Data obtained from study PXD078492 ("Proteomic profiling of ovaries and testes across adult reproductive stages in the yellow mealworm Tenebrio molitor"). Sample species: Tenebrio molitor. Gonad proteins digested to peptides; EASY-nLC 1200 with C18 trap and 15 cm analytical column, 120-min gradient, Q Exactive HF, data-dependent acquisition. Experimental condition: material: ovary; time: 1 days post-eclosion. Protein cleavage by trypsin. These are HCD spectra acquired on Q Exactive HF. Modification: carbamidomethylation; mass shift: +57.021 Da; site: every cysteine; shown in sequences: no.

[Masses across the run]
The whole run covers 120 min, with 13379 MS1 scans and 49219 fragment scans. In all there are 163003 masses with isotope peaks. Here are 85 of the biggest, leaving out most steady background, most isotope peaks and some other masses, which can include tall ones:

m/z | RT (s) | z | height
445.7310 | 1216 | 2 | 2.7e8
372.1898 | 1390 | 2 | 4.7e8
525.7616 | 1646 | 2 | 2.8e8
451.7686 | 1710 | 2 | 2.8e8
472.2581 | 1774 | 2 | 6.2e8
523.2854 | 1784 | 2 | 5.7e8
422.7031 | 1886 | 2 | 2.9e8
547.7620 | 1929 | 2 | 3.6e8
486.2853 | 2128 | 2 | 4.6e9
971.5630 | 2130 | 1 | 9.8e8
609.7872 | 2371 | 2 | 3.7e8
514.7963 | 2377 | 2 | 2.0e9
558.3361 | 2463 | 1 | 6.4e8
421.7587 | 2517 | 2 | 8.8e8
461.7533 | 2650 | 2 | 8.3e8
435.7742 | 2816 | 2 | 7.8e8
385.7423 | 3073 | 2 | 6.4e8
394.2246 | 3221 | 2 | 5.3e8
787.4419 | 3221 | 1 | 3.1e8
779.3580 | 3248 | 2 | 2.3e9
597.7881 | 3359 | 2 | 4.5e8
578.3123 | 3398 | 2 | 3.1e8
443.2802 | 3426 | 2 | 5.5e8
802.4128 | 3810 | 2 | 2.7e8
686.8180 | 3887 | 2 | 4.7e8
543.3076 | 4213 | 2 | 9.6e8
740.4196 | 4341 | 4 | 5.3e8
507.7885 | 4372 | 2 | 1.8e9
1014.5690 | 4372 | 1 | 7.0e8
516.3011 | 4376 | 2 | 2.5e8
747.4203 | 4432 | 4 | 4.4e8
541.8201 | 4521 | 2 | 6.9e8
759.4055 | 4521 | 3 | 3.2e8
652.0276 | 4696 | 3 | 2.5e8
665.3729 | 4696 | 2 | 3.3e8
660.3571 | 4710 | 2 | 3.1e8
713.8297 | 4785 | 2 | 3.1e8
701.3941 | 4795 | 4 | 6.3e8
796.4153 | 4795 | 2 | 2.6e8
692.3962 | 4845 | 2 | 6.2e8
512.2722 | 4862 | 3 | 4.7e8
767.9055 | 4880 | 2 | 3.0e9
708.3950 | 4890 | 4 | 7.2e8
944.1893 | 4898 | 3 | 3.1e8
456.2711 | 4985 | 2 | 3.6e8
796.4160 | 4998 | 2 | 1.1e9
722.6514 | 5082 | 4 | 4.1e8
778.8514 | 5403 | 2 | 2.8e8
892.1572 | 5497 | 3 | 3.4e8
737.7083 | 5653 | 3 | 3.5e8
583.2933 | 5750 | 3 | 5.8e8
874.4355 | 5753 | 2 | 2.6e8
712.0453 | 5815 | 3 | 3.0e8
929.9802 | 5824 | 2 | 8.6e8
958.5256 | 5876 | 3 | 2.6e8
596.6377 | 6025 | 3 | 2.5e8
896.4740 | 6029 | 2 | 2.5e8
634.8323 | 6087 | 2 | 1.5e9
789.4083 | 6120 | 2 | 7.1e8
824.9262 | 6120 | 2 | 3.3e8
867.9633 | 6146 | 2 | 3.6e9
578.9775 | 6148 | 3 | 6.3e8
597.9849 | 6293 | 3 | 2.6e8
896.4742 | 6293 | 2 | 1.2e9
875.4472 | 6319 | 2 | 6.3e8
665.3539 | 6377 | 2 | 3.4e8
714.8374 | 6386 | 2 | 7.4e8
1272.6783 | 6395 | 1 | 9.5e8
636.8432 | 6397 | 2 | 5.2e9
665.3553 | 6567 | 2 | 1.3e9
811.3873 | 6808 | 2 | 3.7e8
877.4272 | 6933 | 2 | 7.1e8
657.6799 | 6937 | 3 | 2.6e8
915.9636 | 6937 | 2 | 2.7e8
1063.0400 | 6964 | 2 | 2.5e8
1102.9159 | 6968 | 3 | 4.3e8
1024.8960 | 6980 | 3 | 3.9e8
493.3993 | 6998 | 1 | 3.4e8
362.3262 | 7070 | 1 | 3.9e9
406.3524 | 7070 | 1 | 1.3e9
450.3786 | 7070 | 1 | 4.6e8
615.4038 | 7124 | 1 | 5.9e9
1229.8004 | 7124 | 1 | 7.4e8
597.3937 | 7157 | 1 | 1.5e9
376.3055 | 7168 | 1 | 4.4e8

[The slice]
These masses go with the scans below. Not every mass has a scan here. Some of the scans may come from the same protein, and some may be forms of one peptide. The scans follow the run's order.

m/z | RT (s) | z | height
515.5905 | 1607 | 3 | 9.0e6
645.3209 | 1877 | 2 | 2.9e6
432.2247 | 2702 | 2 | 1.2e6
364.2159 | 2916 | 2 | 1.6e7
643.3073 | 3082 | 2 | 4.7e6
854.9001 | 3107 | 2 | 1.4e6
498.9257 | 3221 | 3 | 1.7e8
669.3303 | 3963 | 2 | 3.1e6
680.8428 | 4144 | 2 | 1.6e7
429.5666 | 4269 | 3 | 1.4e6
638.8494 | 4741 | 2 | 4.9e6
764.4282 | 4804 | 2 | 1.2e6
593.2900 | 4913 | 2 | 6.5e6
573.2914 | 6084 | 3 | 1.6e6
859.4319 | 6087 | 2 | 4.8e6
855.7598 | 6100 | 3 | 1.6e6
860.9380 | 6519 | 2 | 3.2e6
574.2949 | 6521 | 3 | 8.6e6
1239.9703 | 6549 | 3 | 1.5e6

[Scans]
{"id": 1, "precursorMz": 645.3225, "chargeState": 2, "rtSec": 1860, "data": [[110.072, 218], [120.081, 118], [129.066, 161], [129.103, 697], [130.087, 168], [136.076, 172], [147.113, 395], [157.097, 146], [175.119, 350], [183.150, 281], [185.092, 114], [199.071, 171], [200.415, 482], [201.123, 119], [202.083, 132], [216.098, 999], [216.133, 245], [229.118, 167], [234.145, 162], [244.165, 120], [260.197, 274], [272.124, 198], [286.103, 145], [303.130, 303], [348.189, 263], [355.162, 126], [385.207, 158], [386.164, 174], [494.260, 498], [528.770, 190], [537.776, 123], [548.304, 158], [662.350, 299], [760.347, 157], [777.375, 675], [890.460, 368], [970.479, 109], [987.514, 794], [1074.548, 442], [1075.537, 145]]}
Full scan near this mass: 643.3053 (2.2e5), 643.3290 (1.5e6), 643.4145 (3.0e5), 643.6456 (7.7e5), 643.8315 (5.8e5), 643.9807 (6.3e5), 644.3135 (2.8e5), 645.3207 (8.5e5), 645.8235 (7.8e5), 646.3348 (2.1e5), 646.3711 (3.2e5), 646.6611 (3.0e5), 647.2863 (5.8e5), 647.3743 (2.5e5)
Candidate: TNSPIDNSLNSK - confident
From: Uncharacterized protein (GEV33_011119, A0A8J6LG42)
Assigned peaks:
mz,ion
129.103,y1-H2O
130.087,y1-NH3
147.113,y1
157.097,internal SP-CO
185.092,internal SP
199.071,b2-NH3
201.123,internal SL
202.083,internal NS
216.098,b2
216.133,y2-H2O
229.118,internal ID
234.145,y2
286.103,b3-NH3
303.130,b3
348.189,y3
494.260,y9^2+
528.770,y10-H2O^2+
537.776,y10^2+
548.304,y5
662.350,y6
760.347,y7-NH3
777.375,y7
890.460,y8
970.479,y9-NH3
987.514,y9
1074.548,y10

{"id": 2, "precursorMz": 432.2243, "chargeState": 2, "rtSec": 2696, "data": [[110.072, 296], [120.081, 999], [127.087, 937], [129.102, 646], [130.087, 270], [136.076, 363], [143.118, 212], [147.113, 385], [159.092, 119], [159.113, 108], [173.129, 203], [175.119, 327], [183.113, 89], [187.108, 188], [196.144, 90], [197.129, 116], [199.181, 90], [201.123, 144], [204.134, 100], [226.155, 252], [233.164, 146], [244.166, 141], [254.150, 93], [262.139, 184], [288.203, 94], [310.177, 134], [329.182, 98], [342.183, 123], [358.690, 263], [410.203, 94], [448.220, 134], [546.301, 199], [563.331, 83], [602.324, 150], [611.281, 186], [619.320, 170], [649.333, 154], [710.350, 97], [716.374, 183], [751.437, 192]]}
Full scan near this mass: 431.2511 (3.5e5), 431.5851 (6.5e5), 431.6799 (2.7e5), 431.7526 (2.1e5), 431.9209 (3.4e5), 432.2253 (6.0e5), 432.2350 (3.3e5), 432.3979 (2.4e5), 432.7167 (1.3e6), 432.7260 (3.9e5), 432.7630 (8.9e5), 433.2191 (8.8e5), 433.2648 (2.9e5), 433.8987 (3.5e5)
Candidate: FPNNFPK - fairly confident
From: Uncharacterized protein (GEV33_009913, A0A8J6HEW9)
Assigned peaks:
mz,ion
120.081,Imm-F
129.102,y1-H2O
130.087,y1-NH3
147.113,y1
226.155,y2-H2O
244.166,y2
358.690,y6^2+
619.320,y5
716.374,y6

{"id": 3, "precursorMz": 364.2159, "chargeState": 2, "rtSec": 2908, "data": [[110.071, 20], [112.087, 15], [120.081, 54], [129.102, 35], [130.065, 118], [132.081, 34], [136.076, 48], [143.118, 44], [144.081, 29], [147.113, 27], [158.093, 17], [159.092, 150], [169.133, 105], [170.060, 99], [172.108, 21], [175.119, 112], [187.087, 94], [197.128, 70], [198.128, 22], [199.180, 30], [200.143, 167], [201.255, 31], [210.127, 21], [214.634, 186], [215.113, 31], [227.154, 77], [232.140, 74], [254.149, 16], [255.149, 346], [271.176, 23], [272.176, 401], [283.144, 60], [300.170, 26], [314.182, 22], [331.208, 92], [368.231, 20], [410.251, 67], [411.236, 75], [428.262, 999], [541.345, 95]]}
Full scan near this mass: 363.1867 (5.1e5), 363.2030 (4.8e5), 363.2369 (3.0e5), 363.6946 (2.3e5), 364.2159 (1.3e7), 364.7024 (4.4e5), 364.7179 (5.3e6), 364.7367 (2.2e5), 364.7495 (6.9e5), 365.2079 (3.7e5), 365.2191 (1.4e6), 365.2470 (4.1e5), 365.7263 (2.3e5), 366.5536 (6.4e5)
Candidate: KNAAAPR - doubtful
From: Uncharacterized protein (GEV33_000017, A0A8J6LHC4), if the peptide is right
Assigned peaks:
mz,ion
112.087,Imm-R-NH3
158.093,y1-NH3
175.119,y1
255.149,y2-NH3
272.176,y2
300.170,y6^2+
314.182,b3

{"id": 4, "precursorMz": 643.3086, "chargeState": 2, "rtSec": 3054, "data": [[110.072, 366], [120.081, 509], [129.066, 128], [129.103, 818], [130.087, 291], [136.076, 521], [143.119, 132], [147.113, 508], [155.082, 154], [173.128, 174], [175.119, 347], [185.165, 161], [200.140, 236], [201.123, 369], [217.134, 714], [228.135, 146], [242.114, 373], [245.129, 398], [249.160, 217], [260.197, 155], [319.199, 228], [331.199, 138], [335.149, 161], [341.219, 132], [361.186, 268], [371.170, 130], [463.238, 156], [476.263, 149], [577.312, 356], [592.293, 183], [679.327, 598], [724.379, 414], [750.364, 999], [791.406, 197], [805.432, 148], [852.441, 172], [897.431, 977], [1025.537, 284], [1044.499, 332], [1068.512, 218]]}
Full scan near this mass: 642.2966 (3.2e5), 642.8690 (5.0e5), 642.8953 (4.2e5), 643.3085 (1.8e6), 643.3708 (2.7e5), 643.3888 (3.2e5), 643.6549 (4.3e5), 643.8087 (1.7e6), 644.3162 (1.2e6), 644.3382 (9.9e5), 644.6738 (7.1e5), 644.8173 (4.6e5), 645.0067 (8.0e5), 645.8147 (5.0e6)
Candidate: SGPFFASSADTAK - confident
From: Uncharacterized protein (GEV33_012917, A0A8J6L329)
Assigned peaks:
mz,ion
120.081,Imm-F
129.103,y1-H2O
130.087,y1-NH3
147.113,y1
155.082,internal GP
200.140,y2-H2O
201.123,y2-NH3
217.134,internal PF-CO
242.114,b3
245.129,internal PF
319.199,y3
371.170,b4-H2O
463.238,internal PFFA
592.293,y6
679.327,y7
750.364,y8
897.431,y9
1044.499,y10

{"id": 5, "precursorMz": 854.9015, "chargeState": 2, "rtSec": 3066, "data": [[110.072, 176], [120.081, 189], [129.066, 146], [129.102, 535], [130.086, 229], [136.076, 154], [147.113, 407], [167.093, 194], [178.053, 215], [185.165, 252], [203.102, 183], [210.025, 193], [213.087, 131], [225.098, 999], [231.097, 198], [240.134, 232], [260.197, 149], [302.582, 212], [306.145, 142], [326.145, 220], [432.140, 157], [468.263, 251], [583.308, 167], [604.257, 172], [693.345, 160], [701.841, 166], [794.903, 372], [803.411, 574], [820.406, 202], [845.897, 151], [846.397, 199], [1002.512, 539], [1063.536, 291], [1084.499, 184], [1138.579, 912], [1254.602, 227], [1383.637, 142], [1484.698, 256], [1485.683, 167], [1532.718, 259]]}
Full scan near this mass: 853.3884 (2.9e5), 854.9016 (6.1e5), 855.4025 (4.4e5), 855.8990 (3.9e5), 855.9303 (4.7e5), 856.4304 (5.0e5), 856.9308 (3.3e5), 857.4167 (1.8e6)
Candidate: SHTEGIQNCVTSTFK - fairly confident
From: Uncharacterized protein (GEV33_012917, A0A8J6L329)
Assigned peaks:
mz,ion
110.072,Imm-H
120.081,Imm-F
129.102,y1-H2O
130.086,y1-NH3
147.113,y1
225.098,b2
326.145,b3
583.308,y5
845.897,prec-H2O^2+
846.397,prec-NH3^2+
1084.499,y9
1254.602,y11
1383.637,y12
1484.698,y13

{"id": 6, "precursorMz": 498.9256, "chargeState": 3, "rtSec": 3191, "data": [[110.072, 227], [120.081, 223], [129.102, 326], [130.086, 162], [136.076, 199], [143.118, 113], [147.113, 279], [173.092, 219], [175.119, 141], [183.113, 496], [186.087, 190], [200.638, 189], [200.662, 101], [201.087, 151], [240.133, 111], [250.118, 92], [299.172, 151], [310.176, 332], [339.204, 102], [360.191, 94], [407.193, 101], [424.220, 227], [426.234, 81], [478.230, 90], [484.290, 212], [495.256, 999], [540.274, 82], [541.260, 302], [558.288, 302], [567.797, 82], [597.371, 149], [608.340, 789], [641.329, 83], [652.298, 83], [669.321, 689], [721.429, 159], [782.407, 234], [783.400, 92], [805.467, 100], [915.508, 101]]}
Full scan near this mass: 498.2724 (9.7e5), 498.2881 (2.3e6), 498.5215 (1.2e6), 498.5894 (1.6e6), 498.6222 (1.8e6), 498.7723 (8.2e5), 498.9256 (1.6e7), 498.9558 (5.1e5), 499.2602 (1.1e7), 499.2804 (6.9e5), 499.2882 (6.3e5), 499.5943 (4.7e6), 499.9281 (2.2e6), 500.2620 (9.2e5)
Candidate: AELTNCFQNLKR at M+1 - tentative
From: Uncharacterized protein (GEV33_012917, A0A8J6L329), if the peptide is right
Assigned peaks:
mz,ion
120.081,Imm-F
173.092,a2
175.119,y1
201.087,b2
540.274,y8^2+
805.467,y6

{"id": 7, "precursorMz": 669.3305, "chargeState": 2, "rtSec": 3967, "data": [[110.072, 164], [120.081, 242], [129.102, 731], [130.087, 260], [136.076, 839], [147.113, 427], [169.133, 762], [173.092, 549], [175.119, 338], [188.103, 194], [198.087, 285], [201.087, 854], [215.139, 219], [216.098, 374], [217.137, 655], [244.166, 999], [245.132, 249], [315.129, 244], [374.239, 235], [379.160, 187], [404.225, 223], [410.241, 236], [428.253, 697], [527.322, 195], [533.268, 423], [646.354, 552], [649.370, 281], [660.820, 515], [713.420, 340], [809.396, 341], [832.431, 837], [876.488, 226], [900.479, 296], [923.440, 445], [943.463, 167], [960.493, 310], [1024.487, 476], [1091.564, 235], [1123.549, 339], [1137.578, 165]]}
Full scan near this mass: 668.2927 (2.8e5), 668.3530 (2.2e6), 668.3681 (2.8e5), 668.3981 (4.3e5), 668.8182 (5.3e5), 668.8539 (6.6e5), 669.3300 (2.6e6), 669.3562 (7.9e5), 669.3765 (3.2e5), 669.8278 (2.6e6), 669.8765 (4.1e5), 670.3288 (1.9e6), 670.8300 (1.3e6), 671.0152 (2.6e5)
Candidate: AELTNCFQNLK - confident
From: Uncharacterized protein (GEV33_012917, A0A8J6L329)
Assigned peaks:
mz,ion
120.081,Imm-F
129.102,y1-H2O
130.087,y1-NH3
147.113,y1
173.092,a2
201.087,b2
374.239,y3
649.370,y5
660.820,prec-NH3^2+
809.396,y6
923.440,y7
1024.487,y8
1137.578,y9
Further peaks fit a co-eluting peptide: QSYQWLEQTR [z=2] - y1 175.119, b2 216.098, b3 379.160, y3 404.225, y4 533.268, y5 646.354, y6 832.431, y7 960.493, y8 1123.549

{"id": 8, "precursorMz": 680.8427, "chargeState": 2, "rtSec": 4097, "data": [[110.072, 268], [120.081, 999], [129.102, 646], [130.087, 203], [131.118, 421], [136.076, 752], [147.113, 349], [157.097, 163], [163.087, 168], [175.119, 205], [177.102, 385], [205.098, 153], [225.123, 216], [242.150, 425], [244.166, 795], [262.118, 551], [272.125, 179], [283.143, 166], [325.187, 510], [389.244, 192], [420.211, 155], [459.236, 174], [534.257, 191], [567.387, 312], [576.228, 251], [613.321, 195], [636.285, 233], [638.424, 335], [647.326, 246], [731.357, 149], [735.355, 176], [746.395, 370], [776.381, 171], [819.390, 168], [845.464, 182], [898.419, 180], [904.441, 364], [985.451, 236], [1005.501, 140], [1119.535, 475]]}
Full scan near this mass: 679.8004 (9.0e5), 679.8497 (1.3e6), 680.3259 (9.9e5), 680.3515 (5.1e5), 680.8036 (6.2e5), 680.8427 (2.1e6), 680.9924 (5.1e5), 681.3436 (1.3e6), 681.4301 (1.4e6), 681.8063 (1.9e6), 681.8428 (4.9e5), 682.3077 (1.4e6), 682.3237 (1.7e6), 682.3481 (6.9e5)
Candidate: LQNCVVEELEK - confident
From: Uncharacterized protein (GEV33_012917, A0A8J6L329)
Assigned peaks:
mz,ion
129.102,y1-H2O
130.087,y1-NH3
147.113,y1
225.123,b2-NH3
242.150,b2
389.244,y3
647.326,y5
746.395,y6
845.464,y7
1005.501,y8
1119.535,y9

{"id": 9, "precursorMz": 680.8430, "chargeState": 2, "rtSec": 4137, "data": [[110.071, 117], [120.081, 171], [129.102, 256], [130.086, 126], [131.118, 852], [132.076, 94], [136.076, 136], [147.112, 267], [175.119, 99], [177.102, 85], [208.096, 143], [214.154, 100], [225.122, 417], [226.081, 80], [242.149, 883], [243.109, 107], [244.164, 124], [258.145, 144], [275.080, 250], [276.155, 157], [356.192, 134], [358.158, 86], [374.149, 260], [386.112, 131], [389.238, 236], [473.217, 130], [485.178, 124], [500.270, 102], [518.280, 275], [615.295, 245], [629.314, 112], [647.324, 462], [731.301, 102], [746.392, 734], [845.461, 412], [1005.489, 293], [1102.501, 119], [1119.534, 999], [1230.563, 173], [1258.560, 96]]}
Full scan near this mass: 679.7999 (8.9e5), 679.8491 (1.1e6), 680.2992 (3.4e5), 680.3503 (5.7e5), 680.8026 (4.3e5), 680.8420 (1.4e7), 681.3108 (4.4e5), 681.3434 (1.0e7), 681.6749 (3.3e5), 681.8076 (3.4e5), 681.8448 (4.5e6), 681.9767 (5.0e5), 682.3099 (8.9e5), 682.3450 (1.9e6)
Same precursor as scan 8. Recurring here: scan 8's b2, y1, y3, y5, y6, y7, y8 and y9.
Candidate: LQNCVVEELEK - confident
From: Uncharacterized protein (GEV33_012917, A0A8J6L329)
Assigned peaks:
mz,ion
129.102,y1-H2O
130.086,y1-NH3
147.112,y1
214.154,a2
225.122,b2-NH3
242.149,b2
243.109,internal QN
258.145,y2-H2O
275.080,internal NC
276.155,y2
356.192,b3
358.158,internal VEE
374.149,internal NCV
389.238,y3
473.217,internal NCVV
500.270,y4-H2O
518.280,y4
615.295,b5
629.314,y5-H2O
647.324,y5
746.392,y6
845.461,y7
1005.489,y8
1102.501,y9-NH3
1119.534,y9
1230.563,y10-NH3

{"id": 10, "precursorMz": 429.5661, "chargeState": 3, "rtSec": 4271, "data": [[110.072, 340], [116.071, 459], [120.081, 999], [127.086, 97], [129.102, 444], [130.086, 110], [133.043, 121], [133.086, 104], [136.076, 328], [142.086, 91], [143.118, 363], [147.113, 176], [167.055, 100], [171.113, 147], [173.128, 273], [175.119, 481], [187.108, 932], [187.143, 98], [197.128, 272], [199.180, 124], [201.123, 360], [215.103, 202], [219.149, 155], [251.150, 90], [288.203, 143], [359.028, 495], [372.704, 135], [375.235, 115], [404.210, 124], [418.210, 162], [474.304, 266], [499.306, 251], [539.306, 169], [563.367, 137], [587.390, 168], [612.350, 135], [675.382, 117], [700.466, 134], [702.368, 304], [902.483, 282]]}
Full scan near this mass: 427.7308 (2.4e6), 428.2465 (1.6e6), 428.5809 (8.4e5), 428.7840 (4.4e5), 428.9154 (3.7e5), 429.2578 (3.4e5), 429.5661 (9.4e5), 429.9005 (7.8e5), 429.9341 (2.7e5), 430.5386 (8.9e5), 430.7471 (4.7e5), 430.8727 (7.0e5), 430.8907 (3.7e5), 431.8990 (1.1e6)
Candidate: DVAVSLYNLHR - confident
From: Sulfotransferase domain-containing protein (GEV33_010759, A0A8J6LAA2)
Assigned peaks:
mz,ion
110.072,Imm-H
136.076,Imm-Y
175.119,y1
187.108,a2
215.103,b2
539.306,y4
702.368,y5
902.483,y7

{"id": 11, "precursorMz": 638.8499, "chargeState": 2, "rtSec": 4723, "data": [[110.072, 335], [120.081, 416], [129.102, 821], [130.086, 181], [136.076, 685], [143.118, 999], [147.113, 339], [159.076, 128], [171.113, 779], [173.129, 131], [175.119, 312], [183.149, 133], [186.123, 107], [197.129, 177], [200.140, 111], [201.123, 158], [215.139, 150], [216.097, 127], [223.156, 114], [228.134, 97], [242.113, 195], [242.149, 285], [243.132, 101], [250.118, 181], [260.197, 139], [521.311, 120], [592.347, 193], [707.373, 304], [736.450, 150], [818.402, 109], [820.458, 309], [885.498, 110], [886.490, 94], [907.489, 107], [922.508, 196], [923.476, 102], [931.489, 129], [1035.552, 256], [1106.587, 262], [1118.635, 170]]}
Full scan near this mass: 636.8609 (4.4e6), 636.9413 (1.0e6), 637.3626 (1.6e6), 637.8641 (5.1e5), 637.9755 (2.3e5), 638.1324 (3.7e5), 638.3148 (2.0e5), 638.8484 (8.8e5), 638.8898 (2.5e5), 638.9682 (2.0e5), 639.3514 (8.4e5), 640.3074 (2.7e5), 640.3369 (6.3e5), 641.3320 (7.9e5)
Candidate: unknown

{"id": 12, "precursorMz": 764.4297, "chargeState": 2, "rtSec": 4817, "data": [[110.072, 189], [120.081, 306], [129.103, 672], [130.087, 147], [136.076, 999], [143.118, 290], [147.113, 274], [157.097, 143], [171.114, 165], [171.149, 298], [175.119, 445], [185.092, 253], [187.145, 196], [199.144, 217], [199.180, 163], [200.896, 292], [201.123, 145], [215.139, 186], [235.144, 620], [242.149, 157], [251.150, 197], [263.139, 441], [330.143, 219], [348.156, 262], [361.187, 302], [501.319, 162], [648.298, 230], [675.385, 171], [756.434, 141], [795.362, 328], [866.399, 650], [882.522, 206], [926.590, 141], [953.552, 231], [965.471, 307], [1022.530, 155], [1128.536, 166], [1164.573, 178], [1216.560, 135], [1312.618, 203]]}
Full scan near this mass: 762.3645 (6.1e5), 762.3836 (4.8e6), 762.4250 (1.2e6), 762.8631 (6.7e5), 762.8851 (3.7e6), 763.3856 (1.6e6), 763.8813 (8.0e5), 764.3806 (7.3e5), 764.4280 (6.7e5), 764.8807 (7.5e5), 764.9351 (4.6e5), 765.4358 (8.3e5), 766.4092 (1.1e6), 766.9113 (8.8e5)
Candidate: ILENGNLVINSVSR - tentative
From: Uncharacterized protein (GEV33_009913, A0A8J6HEW9), if the peptide is right
Assigned peaks:
mz,ion
175.119,y1
199.180,a2
675.385,y6
756.434,y7-H2O

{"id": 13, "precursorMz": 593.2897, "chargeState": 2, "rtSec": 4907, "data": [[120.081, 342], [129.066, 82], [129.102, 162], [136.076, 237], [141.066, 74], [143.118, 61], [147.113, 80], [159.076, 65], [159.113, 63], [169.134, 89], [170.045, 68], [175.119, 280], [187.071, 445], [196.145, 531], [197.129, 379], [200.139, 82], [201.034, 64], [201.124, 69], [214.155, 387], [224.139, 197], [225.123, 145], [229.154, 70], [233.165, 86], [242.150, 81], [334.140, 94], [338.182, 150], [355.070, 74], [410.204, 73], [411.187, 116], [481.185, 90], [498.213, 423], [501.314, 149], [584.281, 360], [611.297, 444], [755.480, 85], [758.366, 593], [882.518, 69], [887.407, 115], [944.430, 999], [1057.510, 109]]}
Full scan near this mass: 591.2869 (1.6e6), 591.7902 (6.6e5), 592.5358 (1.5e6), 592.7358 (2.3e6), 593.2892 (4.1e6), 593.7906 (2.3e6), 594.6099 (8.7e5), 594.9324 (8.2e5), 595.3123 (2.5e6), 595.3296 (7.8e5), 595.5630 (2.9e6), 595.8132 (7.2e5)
Candidate: QLGEFLCYR - confident
From: Uncharacterized protein (GEV33_012917, A0A8J6L329)
Assigned peaks:
mz,ion
120.081,Imm-F
136.076,Imm-Y
159.076,internal GE-CO
175.119,y1
187.071,internal GE
214.155,a2
224.139,b2-H2O
225.123,b2-NH3
242.150,b2
334.140,internal GEF
338.182,y2
410.204,b4-H2O
411.187,b4-NH3
481.185,y3-NH3
498.213,y3
584.281,prec-H2O^2+
611.297,y4
758.366,y5
887.407,y6
944.430,y7
1057.510,y8

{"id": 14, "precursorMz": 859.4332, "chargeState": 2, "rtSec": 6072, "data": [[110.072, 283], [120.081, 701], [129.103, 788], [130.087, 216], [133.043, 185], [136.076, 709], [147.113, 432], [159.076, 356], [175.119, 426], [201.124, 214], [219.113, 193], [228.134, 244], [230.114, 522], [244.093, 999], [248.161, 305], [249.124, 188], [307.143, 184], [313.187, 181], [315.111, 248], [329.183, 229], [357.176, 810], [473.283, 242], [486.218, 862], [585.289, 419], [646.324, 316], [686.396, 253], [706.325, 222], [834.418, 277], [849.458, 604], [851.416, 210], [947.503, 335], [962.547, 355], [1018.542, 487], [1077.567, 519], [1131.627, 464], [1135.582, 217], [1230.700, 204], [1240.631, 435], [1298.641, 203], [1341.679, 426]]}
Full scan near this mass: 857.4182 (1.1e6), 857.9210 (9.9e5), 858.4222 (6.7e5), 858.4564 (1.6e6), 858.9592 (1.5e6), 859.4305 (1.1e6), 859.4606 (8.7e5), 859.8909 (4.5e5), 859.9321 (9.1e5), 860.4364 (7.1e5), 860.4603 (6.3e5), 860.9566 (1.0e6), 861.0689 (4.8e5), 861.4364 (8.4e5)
Candidate: SAAFTYDIYNVAQVR - confident
From: Uncharacterized protein (GEV33_012917, A0A8J6L329)
Assigned peaks:
mz,ion
120.081,Imm-F
136.076,Imm-Y
159.076,b2
175.119,y1
230.114,b3
473.283,y4
686.396,y6
849.458,y7
962.547,y8
1077.567,y9
1240.631,y10
1341.679,y11

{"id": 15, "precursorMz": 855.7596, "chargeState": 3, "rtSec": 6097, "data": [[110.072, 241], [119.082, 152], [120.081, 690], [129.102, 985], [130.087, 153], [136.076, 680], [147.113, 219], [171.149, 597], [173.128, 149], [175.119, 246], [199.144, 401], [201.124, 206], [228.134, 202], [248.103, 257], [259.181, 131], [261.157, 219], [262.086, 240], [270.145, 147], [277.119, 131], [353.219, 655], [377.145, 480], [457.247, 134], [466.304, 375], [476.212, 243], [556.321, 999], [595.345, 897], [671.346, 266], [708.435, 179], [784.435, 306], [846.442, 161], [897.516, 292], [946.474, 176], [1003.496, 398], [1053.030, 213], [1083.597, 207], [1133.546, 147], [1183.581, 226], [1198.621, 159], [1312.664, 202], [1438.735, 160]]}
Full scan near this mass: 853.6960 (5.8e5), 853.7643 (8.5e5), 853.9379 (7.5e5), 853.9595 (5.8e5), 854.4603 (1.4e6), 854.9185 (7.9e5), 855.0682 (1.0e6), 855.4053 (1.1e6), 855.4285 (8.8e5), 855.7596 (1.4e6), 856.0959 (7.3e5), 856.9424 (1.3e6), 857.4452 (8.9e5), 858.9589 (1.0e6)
Candidate: VVTCVNSFISNLRPCLNAEENK at M+1 - fairly confident
From: Uncharacterized protein (GEV33_012917, A0A8J6L329)
Assigned peaks:
mz,ion
120.081,Imm-F
129.102,y1-H2O
130.087,y1-NH3
147.113,y1
171.149,a2
199.144,b2
261.157,y2
946.474,y16^2+
1003.496,y17^2+
1053.030,y18^2+
1183.581,y20^2+

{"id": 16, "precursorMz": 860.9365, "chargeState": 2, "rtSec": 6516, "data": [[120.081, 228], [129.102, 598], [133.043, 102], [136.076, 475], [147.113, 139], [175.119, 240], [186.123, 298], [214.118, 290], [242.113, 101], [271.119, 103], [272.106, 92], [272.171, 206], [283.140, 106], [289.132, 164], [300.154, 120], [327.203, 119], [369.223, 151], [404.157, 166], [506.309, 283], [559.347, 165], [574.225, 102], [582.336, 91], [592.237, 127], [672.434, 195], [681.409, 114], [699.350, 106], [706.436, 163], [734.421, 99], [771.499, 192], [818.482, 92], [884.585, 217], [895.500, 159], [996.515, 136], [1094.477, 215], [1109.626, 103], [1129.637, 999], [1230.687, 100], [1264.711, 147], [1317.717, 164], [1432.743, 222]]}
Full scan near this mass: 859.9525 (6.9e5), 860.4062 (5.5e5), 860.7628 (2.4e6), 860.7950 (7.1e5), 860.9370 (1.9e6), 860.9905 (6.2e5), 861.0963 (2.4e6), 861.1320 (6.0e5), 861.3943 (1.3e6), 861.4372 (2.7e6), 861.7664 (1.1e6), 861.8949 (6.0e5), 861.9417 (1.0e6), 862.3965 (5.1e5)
Candidate: CKDSTPANIIDALFR - confident
From: Uncharacterized protein (GEV33_012917, A0A8J6L329)
Assigned peaks:
mz,ion
120.081,Imm-F
133.043,a1
175.119,y1
271.119,b2-H2O
272.106,b2-NH3
283.140,internal PAN
289.132,b2
300.154,internal IDA
404.157,b3
506.309,y4
574.225,b5-H2O
592.237,b5
734.421,y6
1129.637,y10
1230.687,y11
1317.717,y12
1432.743,y13

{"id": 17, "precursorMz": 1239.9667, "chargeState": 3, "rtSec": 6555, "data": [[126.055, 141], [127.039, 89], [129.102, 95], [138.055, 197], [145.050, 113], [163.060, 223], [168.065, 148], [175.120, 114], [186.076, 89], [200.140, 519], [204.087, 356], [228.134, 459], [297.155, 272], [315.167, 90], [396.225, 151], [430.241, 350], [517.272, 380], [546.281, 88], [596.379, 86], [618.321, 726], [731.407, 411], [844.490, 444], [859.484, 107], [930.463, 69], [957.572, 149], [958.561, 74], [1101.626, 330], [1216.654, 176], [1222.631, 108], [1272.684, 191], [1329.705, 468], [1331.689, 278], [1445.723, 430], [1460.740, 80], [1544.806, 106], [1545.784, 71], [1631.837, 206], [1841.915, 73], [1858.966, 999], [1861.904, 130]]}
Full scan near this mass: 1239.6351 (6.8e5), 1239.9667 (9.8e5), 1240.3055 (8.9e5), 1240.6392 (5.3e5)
Candidate: unknown

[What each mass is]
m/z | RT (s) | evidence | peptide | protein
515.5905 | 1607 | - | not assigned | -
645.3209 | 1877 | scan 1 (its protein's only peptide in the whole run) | TNSPIDNSLNSK | Uncharacterized protein (A0A8J6LG42) (rests on one peptide)
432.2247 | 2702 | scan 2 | FPNNFPK | Uncharacterized protein (A0A8J6HEW9)
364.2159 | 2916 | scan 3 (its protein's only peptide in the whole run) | KNAAAPR (only a guess) | Uncharacterized protein (A0A8J6LHC4), if the peptide is right (rests on one peptide)
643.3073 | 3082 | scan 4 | SGPFFASSADTAK | Uncharacterized protein (A0A8J6L329)
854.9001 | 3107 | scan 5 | SHTEGIQNCVTSTFK | Uncharacterized protein (A0A8J6L329)
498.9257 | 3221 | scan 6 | AELTNCFQNLKR at M+1 (uncertain) | Uncharacterized protein (A0A8J6L329), if the peptide is right
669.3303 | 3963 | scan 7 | AELTNCFQNLK | Uncharacterized protein (A0A8J6L329)
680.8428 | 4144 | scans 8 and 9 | LQNCVVEELEK | Uncharacterized protein (A0A8J6L329)
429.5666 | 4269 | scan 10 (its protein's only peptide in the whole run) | DVAVSLYNLHR | Sulfotransferase domain-containing protein (A0A8J6LAA2) (rests on one peptide)
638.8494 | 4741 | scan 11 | not assigned | -
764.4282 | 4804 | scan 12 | ILENGNLVINSVSR (only a guess) | Uncharacterized protein (A0A8J6HEW9), if the peptide is right
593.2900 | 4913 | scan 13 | QLGEFLCYR | Uncharacterized protein (A0A8J6L329)
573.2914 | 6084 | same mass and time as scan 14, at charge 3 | SAAFTYDIYNVAQVR | Uncharacterized protein (A0A8J6L329)
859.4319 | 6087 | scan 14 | SAAFTYDIYNVAQVR | Uncharacterized protein (A0A8J6L329)
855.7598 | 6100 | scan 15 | VVTCVNSFISNLRPCLNAEENK at M+1 | Uncharacterized protein (A0A8J6L329)
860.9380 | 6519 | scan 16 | CKDSTPANIIDALFR | Uncharacterized protein (A0A8J6L329)
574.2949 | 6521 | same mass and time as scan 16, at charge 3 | CKDSTPANIIDALFR | Uncharacterized protein (A0A8J6L329)
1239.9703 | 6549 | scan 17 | not assigned | -

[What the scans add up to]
- Scans 4, 5, 7, 8, 9, 13, 14, 15 and 16: 8 peptides of Uncharacterized protein (GEV33_012917, A0A8J6L329). These scans cover residues 839-860, 871-879, 898-912, 938-963, 987-1001, 1041-1053 and 1106-1116 of its 4517 residues. Scan 6 may belong here too.